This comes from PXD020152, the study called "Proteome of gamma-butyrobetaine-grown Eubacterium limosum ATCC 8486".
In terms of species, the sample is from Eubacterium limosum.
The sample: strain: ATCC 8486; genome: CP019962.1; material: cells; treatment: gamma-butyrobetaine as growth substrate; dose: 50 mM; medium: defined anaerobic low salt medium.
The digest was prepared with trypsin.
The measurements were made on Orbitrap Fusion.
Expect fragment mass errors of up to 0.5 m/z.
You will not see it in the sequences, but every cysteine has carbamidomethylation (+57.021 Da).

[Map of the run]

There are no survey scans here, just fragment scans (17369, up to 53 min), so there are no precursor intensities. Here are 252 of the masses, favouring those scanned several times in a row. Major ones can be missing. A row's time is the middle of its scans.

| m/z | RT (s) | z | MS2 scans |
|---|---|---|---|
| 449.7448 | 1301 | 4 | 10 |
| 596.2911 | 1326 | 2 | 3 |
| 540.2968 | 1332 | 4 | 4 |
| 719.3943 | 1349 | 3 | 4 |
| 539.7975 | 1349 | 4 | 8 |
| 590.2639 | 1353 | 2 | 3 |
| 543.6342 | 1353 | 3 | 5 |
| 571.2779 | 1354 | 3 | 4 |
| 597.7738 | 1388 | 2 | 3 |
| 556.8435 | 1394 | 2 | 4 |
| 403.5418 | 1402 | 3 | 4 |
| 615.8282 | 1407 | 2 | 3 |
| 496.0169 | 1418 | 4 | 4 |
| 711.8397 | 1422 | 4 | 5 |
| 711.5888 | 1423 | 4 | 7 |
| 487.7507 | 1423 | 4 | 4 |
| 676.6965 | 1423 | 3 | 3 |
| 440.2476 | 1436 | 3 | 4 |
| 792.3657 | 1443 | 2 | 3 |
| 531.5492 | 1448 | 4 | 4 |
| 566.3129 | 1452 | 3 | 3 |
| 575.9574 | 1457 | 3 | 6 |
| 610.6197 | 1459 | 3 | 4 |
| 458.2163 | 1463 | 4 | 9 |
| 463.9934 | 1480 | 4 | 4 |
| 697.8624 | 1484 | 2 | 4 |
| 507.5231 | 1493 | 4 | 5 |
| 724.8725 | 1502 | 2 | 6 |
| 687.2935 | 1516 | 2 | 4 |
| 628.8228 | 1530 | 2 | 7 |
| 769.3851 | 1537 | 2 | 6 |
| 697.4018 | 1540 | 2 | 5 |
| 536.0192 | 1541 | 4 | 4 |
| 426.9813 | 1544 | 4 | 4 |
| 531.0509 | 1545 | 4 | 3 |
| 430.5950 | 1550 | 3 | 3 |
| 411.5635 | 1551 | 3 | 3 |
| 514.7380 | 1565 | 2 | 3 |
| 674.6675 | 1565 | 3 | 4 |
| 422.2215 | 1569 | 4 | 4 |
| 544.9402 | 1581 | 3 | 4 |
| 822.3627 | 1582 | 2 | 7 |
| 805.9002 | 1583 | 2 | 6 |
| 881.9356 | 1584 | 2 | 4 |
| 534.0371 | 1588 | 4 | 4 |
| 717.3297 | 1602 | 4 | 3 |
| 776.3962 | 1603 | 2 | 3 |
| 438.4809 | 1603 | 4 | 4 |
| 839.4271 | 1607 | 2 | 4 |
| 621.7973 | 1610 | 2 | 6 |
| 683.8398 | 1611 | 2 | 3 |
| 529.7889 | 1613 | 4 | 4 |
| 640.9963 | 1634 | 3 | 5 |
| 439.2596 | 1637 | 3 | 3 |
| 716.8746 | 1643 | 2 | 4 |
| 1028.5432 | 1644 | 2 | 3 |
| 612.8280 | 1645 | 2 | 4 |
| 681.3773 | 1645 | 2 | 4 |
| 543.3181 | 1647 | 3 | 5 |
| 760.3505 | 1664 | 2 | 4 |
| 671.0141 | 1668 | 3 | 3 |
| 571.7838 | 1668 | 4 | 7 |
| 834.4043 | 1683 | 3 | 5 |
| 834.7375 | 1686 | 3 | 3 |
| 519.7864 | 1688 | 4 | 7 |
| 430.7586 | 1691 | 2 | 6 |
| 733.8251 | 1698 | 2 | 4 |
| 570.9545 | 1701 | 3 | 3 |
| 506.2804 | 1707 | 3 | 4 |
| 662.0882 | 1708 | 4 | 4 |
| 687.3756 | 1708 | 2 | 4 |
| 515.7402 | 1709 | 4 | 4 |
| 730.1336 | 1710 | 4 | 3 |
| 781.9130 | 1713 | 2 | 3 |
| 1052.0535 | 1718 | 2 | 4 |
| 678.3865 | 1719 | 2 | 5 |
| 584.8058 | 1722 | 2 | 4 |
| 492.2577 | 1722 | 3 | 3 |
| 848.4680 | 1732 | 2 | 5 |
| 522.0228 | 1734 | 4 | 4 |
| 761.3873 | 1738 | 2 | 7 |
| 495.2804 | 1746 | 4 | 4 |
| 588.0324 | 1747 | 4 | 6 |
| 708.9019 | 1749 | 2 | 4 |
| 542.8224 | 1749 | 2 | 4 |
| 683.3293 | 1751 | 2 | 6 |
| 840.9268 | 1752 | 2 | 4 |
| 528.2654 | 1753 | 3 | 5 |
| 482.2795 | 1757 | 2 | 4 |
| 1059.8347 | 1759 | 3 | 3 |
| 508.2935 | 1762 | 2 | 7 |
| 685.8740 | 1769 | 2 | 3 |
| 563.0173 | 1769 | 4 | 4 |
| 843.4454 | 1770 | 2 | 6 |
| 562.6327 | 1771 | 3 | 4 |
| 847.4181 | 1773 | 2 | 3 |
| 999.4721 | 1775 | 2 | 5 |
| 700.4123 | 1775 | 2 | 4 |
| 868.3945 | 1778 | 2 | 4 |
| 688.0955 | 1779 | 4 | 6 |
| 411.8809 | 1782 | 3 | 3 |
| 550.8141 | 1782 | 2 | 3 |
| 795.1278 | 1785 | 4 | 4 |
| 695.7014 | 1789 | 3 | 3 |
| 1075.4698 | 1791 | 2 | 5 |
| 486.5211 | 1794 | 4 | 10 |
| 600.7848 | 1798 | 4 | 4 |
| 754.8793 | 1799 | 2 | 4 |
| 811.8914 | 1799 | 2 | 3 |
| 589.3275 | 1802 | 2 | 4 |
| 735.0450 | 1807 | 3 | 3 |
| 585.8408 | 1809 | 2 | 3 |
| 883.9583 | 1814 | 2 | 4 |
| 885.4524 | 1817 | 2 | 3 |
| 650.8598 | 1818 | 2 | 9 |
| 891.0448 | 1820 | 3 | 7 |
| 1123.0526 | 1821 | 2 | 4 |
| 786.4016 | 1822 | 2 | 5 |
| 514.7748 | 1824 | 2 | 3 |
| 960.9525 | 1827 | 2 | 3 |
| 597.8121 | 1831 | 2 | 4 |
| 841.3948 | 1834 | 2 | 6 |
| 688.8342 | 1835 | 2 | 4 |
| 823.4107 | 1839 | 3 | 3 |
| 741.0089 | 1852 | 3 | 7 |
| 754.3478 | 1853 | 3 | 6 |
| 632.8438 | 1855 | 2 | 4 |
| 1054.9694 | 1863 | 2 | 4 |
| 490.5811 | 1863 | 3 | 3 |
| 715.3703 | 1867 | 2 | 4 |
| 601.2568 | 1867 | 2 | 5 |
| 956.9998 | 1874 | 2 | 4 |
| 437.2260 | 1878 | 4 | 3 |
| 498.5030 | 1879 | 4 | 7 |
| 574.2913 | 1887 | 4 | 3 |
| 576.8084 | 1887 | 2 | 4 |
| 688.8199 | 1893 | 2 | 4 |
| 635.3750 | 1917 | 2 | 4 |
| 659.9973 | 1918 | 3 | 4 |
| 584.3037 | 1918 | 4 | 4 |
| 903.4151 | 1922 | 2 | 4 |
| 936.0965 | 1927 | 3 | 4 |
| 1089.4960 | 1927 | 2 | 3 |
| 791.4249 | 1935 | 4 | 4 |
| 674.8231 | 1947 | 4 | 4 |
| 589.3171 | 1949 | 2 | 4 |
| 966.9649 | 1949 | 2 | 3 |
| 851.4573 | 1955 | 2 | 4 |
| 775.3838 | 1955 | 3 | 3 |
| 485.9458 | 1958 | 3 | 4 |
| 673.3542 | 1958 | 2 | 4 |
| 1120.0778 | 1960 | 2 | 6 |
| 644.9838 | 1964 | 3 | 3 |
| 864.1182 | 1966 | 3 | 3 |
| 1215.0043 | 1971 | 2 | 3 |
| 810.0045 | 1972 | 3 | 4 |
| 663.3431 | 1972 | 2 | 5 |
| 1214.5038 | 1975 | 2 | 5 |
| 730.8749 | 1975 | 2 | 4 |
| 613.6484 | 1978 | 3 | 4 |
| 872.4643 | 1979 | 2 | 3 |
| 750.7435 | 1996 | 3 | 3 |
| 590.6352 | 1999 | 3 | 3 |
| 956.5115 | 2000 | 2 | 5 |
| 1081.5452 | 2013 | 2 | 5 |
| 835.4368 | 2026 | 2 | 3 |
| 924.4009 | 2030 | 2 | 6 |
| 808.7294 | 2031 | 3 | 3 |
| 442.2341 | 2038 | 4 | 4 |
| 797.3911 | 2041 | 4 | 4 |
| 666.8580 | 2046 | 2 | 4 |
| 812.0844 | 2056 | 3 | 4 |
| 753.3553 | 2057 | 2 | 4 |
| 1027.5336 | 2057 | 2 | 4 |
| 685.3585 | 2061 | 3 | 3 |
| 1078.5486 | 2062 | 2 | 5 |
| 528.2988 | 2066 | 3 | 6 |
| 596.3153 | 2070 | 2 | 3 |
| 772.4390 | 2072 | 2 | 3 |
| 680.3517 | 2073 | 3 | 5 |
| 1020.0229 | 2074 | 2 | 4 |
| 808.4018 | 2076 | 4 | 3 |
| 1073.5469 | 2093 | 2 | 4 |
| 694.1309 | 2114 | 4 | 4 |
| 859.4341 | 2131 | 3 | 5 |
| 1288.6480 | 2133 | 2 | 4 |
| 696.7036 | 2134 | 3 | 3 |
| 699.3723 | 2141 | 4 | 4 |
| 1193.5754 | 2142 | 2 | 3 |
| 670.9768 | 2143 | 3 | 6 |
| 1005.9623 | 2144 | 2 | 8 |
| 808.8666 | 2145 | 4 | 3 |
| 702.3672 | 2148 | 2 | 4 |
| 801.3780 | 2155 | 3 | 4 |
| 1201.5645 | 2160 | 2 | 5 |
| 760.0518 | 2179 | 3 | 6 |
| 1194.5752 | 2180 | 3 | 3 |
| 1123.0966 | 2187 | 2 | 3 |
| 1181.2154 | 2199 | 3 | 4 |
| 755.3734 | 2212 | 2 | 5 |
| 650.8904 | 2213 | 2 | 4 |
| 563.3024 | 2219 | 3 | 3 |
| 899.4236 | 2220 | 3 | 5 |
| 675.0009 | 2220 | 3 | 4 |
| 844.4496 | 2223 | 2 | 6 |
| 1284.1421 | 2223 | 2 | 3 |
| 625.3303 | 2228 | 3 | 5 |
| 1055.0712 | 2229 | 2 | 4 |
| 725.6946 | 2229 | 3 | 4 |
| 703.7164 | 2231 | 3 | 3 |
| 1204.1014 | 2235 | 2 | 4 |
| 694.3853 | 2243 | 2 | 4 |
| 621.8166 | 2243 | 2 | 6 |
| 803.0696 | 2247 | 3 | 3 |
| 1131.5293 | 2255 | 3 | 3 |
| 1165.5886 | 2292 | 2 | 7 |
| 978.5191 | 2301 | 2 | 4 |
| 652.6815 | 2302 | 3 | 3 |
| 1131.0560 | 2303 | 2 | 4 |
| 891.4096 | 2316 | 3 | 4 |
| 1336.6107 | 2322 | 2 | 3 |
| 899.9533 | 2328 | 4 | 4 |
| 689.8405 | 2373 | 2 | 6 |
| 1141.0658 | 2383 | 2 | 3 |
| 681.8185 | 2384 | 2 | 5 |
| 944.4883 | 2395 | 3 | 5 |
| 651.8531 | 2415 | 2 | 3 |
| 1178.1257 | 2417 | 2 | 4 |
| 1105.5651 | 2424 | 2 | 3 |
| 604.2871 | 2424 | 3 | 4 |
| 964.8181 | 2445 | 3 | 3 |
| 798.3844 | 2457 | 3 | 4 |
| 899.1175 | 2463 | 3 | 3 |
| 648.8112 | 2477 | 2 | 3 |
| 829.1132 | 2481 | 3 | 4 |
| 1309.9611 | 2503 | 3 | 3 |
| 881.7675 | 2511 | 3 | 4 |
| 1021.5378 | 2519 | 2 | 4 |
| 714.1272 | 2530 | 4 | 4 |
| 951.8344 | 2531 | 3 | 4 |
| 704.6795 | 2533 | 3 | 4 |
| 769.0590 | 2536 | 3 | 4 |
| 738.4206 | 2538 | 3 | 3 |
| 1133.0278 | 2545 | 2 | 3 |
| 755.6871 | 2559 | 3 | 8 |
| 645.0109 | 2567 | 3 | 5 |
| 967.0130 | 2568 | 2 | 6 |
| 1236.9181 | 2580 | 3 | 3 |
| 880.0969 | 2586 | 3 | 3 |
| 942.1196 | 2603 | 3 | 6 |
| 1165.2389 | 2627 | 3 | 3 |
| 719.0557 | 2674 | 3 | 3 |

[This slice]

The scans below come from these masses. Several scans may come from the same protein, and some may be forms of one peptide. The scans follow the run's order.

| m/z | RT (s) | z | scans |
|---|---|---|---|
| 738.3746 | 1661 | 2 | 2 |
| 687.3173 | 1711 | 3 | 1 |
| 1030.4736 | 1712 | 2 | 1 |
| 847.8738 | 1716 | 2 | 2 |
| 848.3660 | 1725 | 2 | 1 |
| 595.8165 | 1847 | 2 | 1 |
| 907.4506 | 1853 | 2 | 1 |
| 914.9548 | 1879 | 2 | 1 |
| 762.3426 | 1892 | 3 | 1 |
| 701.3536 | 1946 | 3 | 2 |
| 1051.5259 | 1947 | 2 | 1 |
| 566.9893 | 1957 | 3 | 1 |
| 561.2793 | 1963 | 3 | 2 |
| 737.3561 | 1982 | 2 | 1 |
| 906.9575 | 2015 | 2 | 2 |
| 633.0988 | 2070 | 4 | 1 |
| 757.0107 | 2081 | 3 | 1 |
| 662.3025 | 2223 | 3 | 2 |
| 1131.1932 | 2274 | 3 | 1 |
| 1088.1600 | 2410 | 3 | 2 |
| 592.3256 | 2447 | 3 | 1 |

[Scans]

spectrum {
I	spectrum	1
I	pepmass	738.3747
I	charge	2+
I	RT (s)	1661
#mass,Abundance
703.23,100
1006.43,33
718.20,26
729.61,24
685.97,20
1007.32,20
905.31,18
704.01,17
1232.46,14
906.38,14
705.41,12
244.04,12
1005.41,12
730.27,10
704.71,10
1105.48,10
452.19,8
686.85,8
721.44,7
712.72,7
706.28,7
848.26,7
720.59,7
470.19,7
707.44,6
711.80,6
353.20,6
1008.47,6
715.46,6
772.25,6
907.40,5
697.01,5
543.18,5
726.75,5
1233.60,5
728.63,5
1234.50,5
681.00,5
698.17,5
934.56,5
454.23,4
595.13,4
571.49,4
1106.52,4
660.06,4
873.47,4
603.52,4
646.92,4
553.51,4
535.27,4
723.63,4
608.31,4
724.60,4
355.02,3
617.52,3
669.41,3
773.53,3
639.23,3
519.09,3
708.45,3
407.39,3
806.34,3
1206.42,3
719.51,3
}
Peptide: LGVTVTGDTLCDPK (prob. 99%)
Protein: Elongation factor G (fusA, A0AAC9QUZ2)
Assignments: y9 1006.43, prec-H2O++ 729.61, y9 M+1 1007.32, y8 905.31, b12 1232.46, y2 244.04, prec-NH3++ 730.27, y10 1105.48, b5-H2O 452.19, y7 848.26, b5 470.19, b4-H2O 353.20, a6 543.18, b12 M+1 1233.60, y10 M+1 1106.52, y4 519.09, y11 1206.42

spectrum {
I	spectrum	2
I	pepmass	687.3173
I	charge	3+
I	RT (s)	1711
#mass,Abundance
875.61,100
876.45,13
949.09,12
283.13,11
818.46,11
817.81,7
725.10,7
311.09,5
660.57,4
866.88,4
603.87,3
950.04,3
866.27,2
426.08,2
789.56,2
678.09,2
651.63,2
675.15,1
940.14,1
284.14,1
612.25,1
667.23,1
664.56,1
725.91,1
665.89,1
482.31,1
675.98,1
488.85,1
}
Peptide: YFDGEELTEDEIHHGIR (prob. 99%)
Protein: Elongation factor G (fusA, A0AAC9QUZ2)
Assignments: y15++ 875.61, y16++ 949.09, a2 283.13, y14++ 817.81, y12++ 725.10, b2 311.09, y11++ 660.57, y10++ 603.87, y15-H2O++ 866.27, b3 426.08, y13++ 789.56

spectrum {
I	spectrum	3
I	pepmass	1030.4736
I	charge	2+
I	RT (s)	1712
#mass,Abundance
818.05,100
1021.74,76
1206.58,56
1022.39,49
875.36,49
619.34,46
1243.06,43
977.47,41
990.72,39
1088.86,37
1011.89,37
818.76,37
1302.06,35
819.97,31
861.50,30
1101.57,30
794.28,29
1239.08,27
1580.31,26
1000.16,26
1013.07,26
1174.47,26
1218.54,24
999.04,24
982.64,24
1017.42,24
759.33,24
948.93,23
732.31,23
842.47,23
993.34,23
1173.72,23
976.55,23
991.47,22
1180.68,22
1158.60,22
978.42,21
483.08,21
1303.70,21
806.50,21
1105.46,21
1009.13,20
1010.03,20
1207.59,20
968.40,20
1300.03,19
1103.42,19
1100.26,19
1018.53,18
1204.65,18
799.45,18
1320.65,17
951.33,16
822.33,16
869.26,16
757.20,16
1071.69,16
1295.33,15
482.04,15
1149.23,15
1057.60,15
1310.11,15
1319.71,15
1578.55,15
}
Same neutral mass as scan 2, at another charge and at about the same time. Shared peaks include that scan's y14++, y15++ and y16++.
Peptide: YFDGEELTEDEIHHGIR (prob. 99%)
Protein: Elongation factor G (fusA, A0AAC9QUZ2)
Assignments: y14++ 818.05, prec-H2O++ 1021.74, y10 1206.58, prec-NH3++ 1022.39, y15++ 875.36, y5 619.34, y7 861.50, y16++ 948.93, y6 732.31, y8 976.55, b4 483.08, y9 1105.46, y10 M+1 1207.59, y4 482.04, y11 1319.71, b13 1578.55

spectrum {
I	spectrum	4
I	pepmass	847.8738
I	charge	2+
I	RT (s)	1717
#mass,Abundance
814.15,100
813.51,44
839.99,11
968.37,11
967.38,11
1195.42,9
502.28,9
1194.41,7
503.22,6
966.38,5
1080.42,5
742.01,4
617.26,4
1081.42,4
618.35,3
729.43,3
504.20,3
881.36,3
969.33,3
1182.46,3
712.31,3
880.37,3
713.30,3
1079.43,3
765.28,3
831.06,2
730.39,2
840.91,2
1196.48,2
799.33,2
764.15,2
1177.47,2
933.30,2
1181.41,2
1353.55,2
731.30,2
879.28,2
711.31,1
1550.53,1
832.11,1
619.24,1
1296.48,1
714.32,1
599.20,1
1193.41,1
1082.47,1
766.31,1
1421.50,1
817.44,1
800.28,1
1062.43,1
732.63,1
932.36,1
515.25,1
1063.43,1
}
Peptide: VDEGNTLSDFDPEEK (prob. 90%)
Protein: Elongation factor G (fusA, A0AAC9QUZ2)
Assignments: y4 502.28, y8 966.38, y5 617.26, b7 729.43, b7-NH3 712.31, y9 1079.43

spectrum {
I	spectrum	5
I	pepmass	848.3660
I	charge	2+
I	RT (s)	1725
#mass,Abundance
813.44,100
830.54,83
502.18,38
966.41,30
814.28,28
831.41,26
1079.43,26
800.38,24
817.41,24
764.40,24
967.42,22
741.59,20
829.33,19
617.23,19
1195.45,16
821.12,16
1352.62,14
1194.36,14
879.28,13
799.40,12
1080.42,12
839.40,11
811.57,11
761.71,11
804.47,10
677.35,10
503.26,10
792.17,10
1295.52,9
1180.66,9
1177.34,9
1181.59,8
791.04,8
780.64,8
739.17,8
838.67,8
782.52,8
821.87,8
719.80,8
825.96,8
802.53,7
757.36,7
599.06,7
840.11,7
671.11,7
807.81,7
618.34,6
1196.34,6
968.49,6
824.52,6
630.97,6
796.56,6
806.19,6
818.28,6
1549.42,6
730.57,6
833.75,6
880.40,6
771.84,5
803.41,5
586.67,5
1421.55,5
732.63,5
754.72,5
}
Peptide: VDEGN(deam)TLSDFDPEEK (prob. 95%)
Protein: Elongation factor G (fusA, A0AAC9QUZ2)
Assignments: y4 502.18, y8 966.41, y9 or b10 1079.43, b8-NH3 800.38, b8 817.41, y6 764.40, y8 M+1 967.42, y13++ 741.59, b6 or y5 617.23, y12 1352.62, b11 1194.36, y7 879.28, prec-H2O++ 839.40, y4 M+1 503.26, y11 1295.52, y10 1180.66, b11-NH3 1177.34, y10 M+1 1181.59, b8 M+1 818.28, b14 1549.42, y7 M+1 880.40

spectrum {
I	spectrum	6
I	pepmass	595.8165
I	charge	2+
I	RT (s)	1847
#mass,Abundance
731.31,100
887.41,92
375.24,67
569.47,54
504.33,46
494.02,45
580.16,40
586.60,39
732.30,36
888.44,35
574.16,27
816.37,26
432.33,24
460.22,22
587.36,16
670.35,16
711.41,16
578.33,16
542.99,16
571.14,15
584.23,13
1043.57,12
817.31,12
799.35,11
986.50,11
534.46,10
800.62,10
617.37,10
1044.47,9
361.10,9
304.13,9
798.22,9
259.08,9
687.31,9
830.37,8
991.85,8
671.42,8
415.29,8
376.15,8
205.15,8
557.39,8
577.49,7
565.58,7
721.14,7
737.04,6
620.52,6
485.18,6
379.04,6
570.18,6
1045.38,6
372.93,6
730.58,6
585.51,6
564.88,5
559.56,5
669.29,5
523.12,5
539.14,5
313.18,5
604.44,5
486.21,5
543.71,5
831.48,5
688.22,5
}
Peptide: FGVGVNLEPMK (prob. 99%)
Protein: Elongation factor G (fusA, A0AAC9QUZ2)
Assignments: y6 731.31, y8 887.41, y3 375.24, y4 504.33, y9++ 494.02, prec-H2O++ 586.60, y6 M+1 732.30, y8 M+1 888.44, b6 574.16, b8 816.37, b5 460.22, b7-NH3 670.35, y10 1043.57, b8 M+1 817.31, b8-NH3 799.35, y9 986.50, y5 617.37, b4 361.10, b3 304.13, b7 687.31, y7 830.37, b7-NH3 M+1 671.42, y3 M+1 376.15, b2 205.15, b6-NH3 557.39, b7-H2O 669.29, y7 M+1 831.48, b7 M+1 688.22

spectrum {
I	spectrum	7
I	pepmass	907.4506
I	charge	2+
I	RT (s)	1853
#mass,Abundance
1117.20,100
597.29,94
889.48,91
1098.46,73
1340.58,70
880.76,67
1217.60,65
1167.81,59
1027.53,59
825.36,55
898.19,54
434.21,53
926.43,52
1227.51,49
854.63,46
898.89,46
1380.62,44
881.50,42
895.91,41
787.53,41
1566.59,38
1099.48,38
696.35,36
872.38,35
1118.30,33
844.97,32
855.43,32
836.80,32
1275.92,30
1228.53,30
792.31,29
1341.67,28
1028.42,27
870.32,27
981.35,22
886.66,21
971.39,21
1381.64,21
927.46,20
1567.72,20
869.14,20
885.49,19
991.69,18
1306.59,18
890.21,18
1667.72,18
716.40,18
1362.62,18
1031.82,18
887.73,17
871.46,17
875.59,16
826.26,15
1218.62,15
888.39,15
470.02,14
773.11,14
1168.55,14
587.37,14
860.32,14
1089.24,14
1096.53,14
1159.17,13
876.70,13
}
Peptide: VMSGVLEATTEVYN(deam)ATK (prob. 90%)
Protein: Elongation factor G (fusA, A0AAC9QUZ2)
Assignments: y5 597.29, y10 1098.46, y12 1340.58, b12 1217.60, y9 1027.53, y7 825.36, prec-H2O++ 898.19, y4 434.21, y8 926.43, y11 1227.51, b13 1380.62, b15 1566.59, y10 M+1 1099.48, y6 696.35, y11 M+1 1228.53, y15++ 792.31, y12 M+1 1341.67, y9 M+1 1028.42, b9-H2O 870.32, b10-H2O 971.39, b13 M+1 1381.64, y8 M+1 927.46, b15 M+1 1567.72, b16 1667.72, b7 716.40, b13-H2O 1362.62, b9-H2O M+1 871.46, y7 M+1 826.26, b12 M+1 1218.62, b9 888.39, b6 587.37

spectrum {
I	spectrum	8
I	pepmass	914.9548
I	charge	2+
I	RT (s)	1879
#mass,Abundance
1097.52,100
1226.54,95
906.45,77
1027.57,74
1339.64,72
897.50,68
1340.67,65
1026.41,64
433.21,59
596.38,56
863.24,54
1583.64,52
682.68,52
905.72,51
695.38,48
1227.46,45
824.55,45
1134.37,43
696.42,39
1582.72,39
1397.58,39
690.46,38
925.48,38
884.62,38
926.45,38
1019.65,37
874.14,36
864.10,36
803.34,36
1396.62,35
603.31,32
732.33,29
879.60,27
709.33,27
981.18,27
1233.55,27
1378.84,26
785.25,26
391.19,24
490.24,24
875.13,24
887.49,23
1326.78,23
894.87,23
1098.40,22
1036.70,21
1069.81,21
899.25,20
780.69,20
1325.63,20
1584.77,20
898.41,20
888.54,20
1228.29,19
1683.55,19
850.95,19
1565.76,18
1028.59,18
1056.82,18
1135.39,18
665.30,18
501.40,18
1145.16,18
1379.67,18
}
Peptide: VM(ox)SGVLEATTEVYNATK (prob. 99%)
Protein: Elongation factor G (fusA, A0AAC9QUZ2)
Assignments: y10 1097.52, y11 1226.54, y12 1339.64, y12 M+1 1340.67, y9 1026.41, y4 433.21, y5 596.38, prec-H2O++ 905.72, y6 695.38, y11 M+1 1227.46, y7 824.55, b11 1134.37, y15 1582.72, y8 925.48, b8 803.34, b13 1396.62, b6 603.31, b7 732.33, b12 1233.55, b4 391.19, b5 490.24, y10 M+1 1098.40, y15-NH3 1565.76, b11 M+1 1135.39

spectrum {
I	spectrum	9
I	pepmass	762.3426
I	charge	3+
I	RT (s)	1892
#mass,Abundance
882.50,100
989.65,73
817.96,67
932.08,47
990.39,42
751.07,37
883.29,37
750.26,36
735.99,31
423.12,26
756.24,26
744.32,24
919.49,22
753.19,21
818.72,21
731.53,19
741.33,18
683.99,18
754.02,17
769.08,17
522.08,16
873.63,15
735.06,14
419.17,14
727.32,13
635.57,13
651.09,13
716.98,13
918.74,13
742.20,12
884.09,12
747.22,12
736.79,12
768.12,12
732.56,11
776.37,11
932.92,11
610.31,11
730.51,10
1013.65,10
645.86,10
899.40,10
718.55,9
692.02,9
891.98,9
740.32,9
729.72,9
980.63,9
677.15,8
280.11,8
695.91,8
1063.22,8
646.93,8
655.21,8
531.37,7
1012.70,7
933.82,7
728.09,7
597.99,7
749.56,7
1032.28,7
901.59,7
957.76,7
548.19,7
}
Peptide: CFDVEVPEDM(ox)KEELEPFR (prob. 99%)
Protein: Elongation factor G (fusA, A0AAC9QUZ2)
Assignments: y14++ 882.50, y16++ 989.65, y13++ 817.96, y15++ 932.08, b6 750.26, b3 423.12, prec-H2O+++ 756.24, y7 919.49, b11++ 683.99, b4 522.08, y3 419.17, b5 651.09, a2 280.11, y17++ 1063.22, y10++ 655.21, y9++ 597.99, y4 548.19

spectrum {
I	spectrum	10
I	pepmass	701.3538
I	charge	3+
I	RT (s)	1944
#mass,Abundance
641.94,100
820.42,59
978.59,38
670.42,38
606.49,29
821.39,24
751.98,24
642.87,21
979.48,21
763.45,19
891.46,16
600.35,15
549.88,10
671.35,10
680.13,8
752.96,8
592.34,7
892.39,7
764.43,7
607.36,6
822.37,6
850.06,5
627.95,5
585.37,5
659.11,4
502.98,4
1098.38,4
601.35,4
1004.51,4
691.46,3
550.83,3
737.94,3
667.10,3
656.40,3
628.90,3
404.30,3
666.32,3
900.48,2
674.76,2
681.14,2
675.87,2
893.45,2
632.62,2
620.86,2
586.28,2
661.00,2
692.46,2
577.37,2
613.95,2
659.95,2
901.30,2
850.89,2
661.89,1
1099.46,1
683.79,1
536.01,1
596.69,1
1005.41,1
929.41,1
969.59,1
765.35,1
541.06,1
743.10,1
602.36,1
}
Peptide: GLHDCMVEGVLAGYPVTGVK (prob. 99%)
Protein: Elongation factor G (fusA, A0AAC9QUZ2)
Assignments: b12++ 641.94, y8 820.42, b19++ 978.59, b13++ 670.42, b11++ 606.49, y8 M+1 821.39, b14++ 751.98, y7 763.45, y9 891.46, y6 600.35, b10++ 549.88, y9 M+1 892.39, y7 M+1 764.43, b16++ 850.06, y10++ 502.98, b10 1098.38, y6 M+1 601.35, y10 1004.51, y4 404.30, b17++ 900.48, b10 M+1 1099.46, y10 M+1 1005.41

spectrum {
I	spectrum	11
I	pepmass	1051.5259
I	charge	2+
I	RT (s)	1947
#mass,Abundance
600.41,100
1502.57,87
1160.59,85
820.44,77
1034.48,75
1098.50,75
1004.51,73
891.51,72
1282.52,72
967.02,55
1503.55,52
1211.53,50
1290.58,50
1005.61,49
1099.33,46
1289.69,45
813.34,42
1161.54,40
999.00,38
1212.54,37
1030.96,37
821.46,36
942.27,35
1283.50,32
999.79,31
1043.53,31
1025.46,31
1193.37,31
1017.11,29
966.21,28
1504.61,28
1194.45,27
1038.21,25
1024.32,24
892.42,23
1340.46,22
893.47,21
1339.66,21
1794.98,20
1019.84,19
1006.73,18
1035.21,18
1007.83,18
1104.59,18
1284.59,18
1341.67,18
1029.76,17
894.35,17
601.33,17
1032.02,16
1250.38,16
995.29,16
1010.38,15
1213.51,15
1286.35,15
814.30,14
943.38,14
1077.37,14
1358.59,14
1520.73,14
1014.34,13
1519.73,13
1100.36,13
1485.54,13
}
The same neutral mass as scan 10, in a different charge state and at about the same time. Shared peaks include that scan's b10, y6, y8, y9 and y10.
Peptide: GLHDCMVEGVLAGYPVTGVK (prob. 99%)
Protein: Elongation factor G (fusA, A0AAC9QUZ2)
Assignments: y6 600.41, b14 1502.57, y12 1160.59, y8 820.44, b10 1098.50, y10 1004.51, y9 891.51, b12 1282.52, b14 M+1 1503.55, b11 1211.53, y10 M+1 1005.61, b10 M+1 1099.33, y13 1289.69, b7 813.34, y12 M+1 1161.54, b11 M+1 1212.54, y8 M+1 821.46, b8 942.27, b12 M+1 1283.50, y9 M+1 892.42, b13 M+1 1340.46, b13 1339.66, y17 1794.98, y6 M+1 601.33, b7 M+1 814.30, b8 M+1 943.38, y15 M+1 1520.73, y15 1519.73

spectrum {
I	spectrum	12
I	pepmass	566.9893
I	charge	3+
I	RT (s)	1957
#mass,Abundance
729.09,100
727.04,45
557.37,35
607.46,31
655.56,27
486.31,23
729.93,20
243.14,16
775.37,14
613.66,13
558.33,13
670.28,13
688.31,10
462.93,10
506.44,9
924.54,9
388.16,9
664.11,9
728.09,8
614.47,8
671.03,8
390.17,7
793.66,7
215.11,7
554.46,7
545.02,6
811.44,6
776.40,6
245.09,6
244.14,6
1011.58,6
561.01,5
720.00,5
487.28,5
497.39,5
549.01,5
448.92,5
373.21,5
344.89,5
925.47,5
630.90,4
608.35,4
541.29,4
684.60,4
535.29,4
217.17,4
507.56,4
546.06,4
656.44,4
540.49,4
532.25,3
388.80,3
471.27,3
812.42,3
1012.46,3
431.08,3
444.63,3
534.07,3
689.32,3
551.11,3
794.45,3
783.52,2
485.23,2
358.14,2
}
Peptide: IEFPKPVISMAIEPK (prob. 99%)
Protein: Elongation factor G (fusA, A0AAC9QUZ2)
Assignments: y13++ 729.09, y5 557.37, b11++ 607.46, y12++ 655.56, y4 486.31, b2 243.14, y7 775.37, y5 M+1 558.33, y6-H2O 670.28, y6 688.31, b8++ 462.93, b9++ 506.44, b8 924.54, y7++ 388.16, b12++ 664.11, b3 390.17, a2 215.11, b7 811.44, y7 M+1 776.40, b9 1011.58, y3 373.21, b8 M+1 925.47, b7 M+1 812.42, b9 M+1 1012.46, y6 M+1 689.32

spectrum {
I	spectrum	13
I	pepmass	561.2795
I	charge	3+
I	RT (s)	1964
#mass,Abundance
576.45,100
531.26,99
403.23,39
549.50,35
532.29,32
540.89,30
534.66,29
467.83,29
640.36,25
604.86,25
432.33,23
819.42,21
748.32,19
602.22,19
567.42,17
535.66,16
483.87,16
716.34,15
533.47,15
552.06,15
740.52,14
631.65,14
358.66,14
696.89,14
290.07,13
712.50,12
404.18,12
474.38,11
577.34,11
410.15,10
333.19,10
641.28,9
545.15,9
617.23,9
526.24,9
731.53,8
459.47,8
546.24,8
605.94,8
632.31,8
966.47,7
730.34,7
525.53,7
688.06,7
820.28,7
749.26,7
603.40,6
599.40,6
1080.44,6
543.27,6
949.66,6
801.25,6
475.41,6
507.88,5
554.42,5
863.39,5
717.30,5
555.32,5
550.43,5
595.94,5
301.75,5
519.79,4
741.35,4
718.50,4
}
Peptide: TTLTEAMAFNAGAIDR (prob. 99%)
Protein: Elongation factor G (fusA, A0AAC9QUZ2)
Assignments: b11++ 576.45, y5 531.26, y3 403.23, y5 M+1 532.29, b10++ 540.89, y9++ 467.83, b13++ 640.36, b12++ 604.86, y8++ 432.33, b8 819.42, b7 748.32, y6 602.22, b11-H2O++ 567.42, b9++ 483.87, y7 716.34, y14++ 740.52, y7++ 358.66, b14++ 696.89, y2 290.07, y3 M+1 404.18, y4 474.38, b8++ 410.15, b6 617.23, b9 966.47, b7-H2O 730.34, b8 M+1 820.28, b7 M+1 749.26, y6 M+1 603.40, b10 1080.44, y8 863.39, y7 M+1 717.30, b12-H2O++ 595.94, y6++ 301.75

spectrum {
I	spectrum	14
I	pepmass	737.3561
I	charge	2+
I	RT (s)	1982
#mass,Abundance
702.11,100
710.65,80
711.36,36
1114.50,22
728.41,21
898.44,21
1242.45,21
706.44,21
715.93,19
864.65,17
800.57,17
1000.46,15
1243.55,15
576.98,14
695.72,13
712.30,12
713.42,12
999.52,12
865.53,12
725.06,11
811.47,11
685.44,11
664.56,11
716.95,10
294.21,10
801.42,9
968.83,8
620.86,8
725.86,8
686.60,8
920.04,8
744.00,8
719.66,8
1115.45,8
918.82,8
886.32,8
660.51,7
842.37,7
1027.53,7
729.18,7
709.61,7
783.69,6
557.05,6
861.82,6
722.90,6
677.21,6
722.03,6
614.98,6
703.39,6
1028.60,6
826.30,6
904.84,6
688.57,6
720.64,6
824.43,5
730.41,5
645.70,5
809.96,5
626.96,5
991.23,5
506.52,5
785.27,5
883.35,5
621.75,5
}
Peptide: ACGASESFSALVFK (prob. 99%)
Protein: Elongation factor G (fusA, A0AAC9QUZ2)
Assignments: y13++ 702.11, y10 1114.50, prec-H2O++ 728.41, y8 898.44, y12 1242.45, y12 M+1 1243.55, y7 811.47, y6 664.56, y2 294.21, y10 M+1 1115.45, y9 1027.53, y4 506.52

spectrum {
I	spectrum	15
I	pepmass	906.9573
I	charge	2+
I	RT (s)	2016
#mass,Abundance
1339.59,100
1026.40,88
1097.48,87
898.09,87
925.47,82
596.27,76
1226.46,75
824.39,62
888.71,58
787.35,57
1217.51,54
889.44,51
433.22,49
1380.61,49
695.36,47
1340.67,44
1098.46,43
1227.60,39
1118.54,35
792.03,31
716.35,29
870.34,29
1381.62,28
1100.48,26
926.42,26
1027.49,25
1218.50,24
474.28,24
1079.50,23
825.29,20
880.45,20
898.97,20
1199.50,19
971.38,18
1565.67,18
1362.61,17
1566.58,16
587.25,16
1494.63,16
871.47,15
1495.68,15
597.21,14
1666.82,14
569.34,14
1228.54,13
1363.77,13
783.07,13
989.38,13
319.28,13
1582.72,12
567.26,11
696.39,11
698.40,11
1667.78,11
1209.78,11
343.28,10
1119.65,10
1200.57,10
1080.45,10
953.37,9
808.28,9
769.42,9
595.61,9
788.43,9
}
Against scan 7, the neutral mass is about 0.99 Da lighter. Shared peaks include scan 7's b6, b7, b12, b13 and y15++.
Peptide: VMSGVLEATTEVYNATK (prob. 99%)
Protein: Elongation factor G (fusA, A0AAC9QUZ2)
Assignments: y12 1339.59, y9 1026.40, y10 1097.48, prec-H2O++ 898.09, y8 925.47, y5 596.27, y11 1226.46, y7 824.39, b8 787.35, b12 1217.51, y4 433.22, b13 1380.61, y6 695.36, y12 M+1 1340.67, y10 M+1 1098.46, y11 M+1 1227.60, b11 1118.54, y15++ 792.03, b7 716.35, b9-H2O 870.34, b13 M+1 1381.62, b11-H2O 1100.48, y8 M+1 926.42, y9 M+1 1027.49, b12 M+1 1218.50, b5 474.28, y10-H2O 1079.50, y7 M+1 825.29, b12-H2O 1199.50, b10-H2O 971.38, b15 1565.67, b13-H2O 1362.61, b15 M+1 1566.58, b6 587.25, b14 1494.63, b9-H2O M+1 871.47, y5 M+1 597.21, b16 1666.82, b6-H2O 569.34, b13-H2O M+1 1363.77, b10 989.38, y3 319.28, y15 1582.72, y6 M+1 696.39, b7-H2O 698.40, b16 M+1 1667.78, b11 M+1 1119.65, b12-H2O M+1 1200.57, b8-H2O 769.42, b8 M+1 788.43

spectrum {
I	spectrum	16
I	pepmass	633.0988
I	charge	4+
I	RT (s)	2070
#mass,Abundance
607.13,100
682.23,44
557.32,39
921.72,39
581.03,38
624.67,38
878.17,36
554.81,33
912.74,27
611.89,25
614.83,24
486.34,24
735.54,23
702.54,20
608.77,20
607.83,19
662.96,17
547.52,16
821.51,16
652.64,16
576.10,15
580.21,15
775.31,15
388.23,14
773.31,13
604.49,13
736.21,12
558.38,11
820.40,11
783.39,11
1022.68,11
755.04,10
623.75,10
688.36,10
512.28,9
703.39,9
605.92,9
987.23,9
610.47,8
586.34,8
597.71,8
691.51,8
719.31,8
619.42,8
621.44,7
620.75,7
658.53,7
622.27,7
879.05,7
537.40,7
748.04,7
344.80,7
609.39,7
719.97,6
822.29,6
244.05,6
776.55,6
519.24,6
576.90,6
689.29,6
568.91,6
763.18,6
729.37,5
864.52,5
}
Against scan 12, the neutral mass is about 830.42 Da heavier. Recurring here: that scan's y4, y5, y6, y7 and y7++. Moved by the same mass, divided by the ion's charge: scan 12's b8++ to 878.17 (b15++ here), b9++ to 921.72 (b16++ here), b11++ to 1022.68 (b18++ here).
Peptide: DPIVYDKIEFPKPVISMAIEPK (prob. 99%)
Protein: Elongation factor G (fusA, A0AAC9QUZ2)
Assignments: y11++ 607.13, b18+++ 682.23, y5 557.32, b16++ 921.72, b15++ 878.17, b16-H2O++ 912.74, b16+++ 614.83, y4 486.34, y19+++ 735.54, y18+++ 702.54, b14++ 821.51, y7 775.31, y7++ 388.23, y20+++ 773.31, y5 M+1 558.38, b18++ 1022.68, y6 688.36, b17++ 987.23, b9++ 537.40, y6++ 344.80

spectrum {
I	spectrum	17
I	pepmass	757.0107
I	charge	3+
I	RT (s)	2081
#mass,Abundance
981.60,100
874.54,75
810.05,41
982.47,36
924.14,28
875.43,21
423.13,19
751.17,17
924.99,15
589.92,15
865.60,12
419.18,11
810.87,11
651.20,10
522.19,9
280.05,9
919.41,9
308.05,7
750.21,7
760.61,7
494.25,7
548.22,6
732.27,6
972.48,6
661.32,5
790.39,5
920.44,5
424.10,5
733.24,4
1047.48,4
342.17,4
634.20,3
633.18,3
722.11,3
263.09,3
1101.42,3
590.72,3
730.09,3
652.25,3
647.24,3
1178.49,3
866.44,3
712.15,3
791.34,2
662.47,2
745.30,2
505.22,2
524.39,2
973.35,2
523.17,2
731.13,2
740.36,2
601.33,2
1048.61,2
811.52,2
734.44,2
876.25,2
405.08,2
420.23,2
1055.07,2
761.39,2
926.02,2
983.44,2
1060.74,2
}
Compared with scan 9, this peptide measures about 16.00 Da lighter. The peaks in common include that scan's b3, b4, b5, b6, y3, y4 and y7. Shifted by that mass, divided by the ion's charge: that scan's y9++ to 589.92, y10++ to 647.24, y13++ to 810.05, y14++ to 874.54, y15++ to 924.14.
Peptide: CFDVEVPEDMKEELEPFR (prob. 99%)
Protein: Elongation factor G (fusA, A0AAC9QUZ2)
Assignments: y16++ 981.60, y14++ 874.54, y13++ 810.05, y15++ 924.14, b3 423.13, prec-H2O+++ 751.17, y9++ 589.92, y14-H2O++ 865.60, y3 419.18, b5 651.20, b4 522.19, a2 280.05, y7 919.41, b2 308.05, b6 750.21, y4 548.22, b6-H2O 732.27, y5 661.32, y6 790.39, y7 M+1 920.44, b3 M+1 424.10, y8 1047.48, b5-H2O 633.18, b5 M+1 652.25, y10++ 647.24, y9 1178.49, y6 M+1 791.34, y5 M+1 662.47, y8++ 524.39, b4 M+1 523.17, b12++ 740.36, y8 M+1 1048.61, y3 M+1 420.23

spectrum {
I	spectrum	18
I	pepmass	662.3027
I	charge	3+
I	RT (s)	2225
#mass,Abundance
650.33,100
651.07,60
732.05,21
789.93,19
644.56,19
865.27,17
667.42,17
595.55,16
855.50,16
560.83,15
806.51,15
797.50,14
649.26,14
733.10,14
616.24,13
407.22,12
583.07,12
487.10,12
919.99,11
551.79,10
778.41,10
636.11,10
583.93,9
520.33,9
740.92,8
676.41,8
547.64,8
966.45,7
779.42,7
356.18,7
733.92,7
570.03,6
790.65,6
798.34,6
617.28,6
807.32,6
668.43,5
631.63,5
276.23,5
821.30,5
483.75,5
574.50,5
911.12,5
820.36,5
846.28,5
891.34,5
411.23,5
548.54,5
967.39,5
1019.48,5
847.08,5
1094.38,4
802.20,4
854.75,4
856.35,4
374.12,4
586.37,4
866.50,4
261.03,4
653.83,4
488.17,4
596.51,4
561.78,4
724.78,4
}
Peptide: EMIMESVAQTSEELMEK (prob. 99%)
Protein: Elongation factor G (fusA, A0AAC9QUZ2)
Assignments: y13-H2O++ 732.05, b14++ 789.93, y7 865.27, y12-H2O++ 667.42, b11-H2O++ 595.55, b15++ 855.50, b10++ 560.83, y14++ 806.51, y14-H2O++ 797.50, y5 649.26, b5-H2O 616.24, y3 407.22, b10-H2O++ 551.79, y6 778.41, y4 520.33, y13++ 740.92, y12++ 676.41, y8 966.45, b3-H2O 356.18, b5-H2O M+1 617.28, y2 276.23, y8++ 483.75, b7 820.36, b8 891.34, y8 M+1 967.39, b9 1019.48, b3 374.12, b2 261.03

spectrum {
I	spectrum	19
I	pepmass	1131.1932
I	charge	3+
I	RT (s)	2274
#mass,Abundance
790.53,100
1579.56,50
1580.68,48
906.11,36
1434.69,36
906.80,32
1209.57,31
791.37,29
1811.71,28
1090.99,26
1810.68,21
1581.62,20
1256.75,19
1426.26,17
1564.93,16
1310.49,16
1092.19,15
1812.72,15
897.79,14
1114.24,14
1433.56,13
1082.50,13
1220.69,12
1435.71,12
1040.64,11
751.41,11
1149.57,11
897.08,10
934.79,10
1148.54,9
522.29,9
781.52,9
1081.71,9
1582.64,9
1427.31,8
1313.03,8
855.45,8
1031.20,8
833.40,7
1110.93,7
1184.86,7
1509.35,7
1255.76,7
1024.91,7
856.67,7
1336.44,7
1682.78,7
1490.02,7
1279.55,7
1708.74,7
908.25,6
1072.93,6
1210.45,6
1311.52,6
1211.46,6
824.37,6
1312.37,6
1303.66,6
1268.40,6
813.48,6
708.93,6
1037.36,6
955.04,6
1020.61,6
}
Peptide: KQSGGSGQFGDVWVTFEPGDTPNDDFVFIDK via the M+2 peak (prob. 90%)
Protein: Elongation factor G (fusA, A0AAC9QUZ2)
Assignments: y14++ 790.53, y14 1579.56, y14 M+1 1580.68, b17++ 906.11, b27++ 1434.69, y10 1209.57, b17 M+1 1811.71, b21++ 1090.99, b17 1810.68, y22++ 1256.75, b29++ 1564.93, y11 1310.49, b14 1433.56, b20++ 1040.64, y6-NH3 751.41, b17-H2O++ 897.08, b12 1148.54, y4 522.29, y15 1708.74, y10 M+1 1210.45

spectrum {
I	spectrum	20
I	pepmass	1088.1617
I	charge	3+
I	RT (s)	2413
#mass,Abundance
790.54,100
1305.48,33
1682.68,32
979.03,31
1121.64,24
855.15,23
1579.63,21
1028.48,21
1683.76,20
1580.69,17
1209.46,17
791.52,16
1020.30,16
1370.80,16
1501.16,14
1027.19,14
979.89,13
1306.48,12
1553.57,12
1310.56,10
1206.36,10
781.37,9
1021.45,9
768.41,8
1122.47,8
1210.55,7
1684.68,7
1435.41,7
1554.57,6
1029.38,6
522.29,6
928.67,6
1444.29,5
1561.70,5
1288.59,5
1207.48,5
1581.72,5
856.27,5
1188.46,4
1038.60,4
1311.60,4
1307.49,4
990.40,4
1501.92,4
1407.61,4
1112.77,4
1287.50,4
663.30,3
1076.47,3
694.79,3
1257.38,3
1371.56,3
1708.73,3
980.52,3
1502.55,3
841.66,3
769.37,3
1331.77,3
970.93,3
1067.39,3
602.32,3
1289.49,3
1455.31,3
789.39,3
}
Peptide: QSGGSGQFGDVWVTFEPGDTPNDDFVFIDK via the M+1 peak (prob. 90%)
Protein: Elongation factor G (fusA, A0AAC9QUZ2)
Assignments: y14++ 790.54, b13 1305.48, b16 1682.68, y17++ 979.03, y19++ 1121.64, y15++ 855.15, y14 1579.63, y18++ 1028.48, b16 M+1 1683.76, y14 M+1 1580.69, y10 1209.46, b11 1020.30, b26++ 1370.80, b28++ 1501.16, b20++ 1027.19, b13 M+1 1306.48, b15 1553.57, y11 1310.56, b12 1206.36, b11 M+1 1021.45, y10 M+1 1210.55, b15 M+1 1554.57, y4 522.29, y14-H2O 1561.70, b12 M+1 1207.48, b12-H2O 1188.46, y11 M+1 1311.60, y12-H2O 1407.61, b13-H2O 1287.50, y15 1708.73

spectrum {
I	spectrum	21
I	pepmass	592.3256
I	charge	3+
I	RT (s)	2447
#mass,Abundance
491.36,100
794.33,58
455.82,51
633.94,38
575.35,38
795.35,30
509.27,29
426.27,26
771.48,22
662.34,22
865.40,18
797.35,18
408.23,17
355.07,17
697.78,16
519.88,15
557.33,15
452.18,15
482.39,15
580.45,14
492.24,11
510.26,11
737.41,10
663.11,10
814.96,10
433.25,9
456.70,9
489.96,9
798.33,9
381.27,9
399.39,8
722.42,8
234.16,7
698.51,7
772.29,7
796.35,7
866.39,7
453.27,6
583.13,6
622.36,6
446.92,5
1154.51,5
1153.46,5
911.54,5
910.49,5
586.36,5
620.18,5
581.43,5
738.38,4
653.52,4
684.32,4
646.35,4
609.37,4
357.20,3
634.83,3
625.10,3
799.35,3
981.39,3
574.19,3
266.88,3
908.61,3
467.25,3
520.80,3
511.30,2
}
Peptide: QIEIEALLAGDIGAFSK (prob. 99%)
Protein: Elongation factor G (fusA, A0AAC9QUZ2)
Assignments: b9++ 491.36, y8 794.33, b8++ 455.82, b12++ 633.94, y8 M+1 795.35, y5 509.27, b15++ 771.48, b13++ 662.34, y9 865.40, b7 797.35, b14++ 697.78, b10++ 519.88, y4 452.18, b9-H2O++ 482.39, y5 M+1 510.26, y7 737.41, b16++ or y16-H2O++ 814.96, y9++ 433.25, y10++ 489.96, b7 M+1 798.33, y3 381.27, y2 234.16, y9 M+1 866.39, y4 M+1 453.27, y6 622.36, b11 1153.46, b8 910.49, y7 M+1 738.38, b6 684.32, y13++ 646.35, b9 981.39, b4-NH3 467.25

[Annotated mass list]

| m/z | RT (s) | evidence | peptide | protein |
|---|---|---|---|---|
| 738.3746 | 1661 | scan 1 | LGVTVTGDTLCDPK | fusA |
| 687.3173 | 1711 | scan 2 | YFDGEELTEDEIHHGIR | fusA |
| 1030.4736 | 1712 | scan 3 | YFDGEELTEDEIHHGIR | fusA |
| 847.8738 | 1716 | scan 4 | VDEGNTLSDFDPEEK | fusA |
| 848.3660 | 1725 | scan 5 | VDEGN(deam)TLSDFDPEEK | fusA |
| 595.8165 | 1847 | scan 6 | FGVGVNLEPMK | fusA |
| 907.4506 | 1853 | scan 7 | VMSGVLEATTEVYN(deam)ATK | fusA |
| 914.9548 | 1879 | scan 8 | VM(ox)SGVLEATTEVYNATK | fusA |
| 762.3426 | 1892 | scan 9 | CFDVEVPEDM(ox)KEELEPFR | fusA |
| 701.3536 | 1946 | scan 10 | GLHDCMVEGVLAGYPVTGVK | fusA |
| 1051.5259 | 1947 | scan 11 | GLHDCMVEGVLAGYPVTGVK | fusA |
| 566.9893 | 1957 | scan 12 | IEFPKPVISMAIEPK | fusA |
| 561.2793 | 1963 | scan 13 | TTLTEAMAFNAGAIDR | fusA |
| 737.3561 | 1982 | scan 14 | ACGASESFSALVFK | fusA |
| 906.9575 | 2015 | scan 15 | VMSGVLEATTEVYNATK | fusA |
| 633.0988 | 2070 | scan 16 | DPIVYDKIEFPKPVISMAIEPK | fusA |
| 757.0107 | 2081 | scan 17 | CFDVEVPEDMKEELEPFR | fusA |
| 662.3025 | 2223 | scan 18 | EMIMESVAQTSEELMEK | fusA |
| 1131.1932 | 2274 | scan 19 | KQSGGSGQFGDVWVTFEPGDTPNDDFVFIDK via the M+2 peak | fusA |
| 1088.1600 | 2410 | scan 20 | QSGGSGQFGDVWVTFEPGDTPNDDFVFIDK via the M+1 peak | fusA |
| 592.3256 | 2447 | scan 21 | QIEIEALLAGDIGAFSK | fusA |

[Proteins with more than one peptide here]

- Scans 1, 2, 3, 4, 5, 6, 7, 8, 9, 10, 11, 12, 13, 14, 15, 16, 17, 18, 19, 20 and 21: 15 peptides of Elongation factor G (fusA, A0AAC9QUZ2). These scans cover residues 23-38, 42-56, 190-241, 297-310, 325-341, 358-410, 464-474, 493-523 and 540-559 of its 694 residues.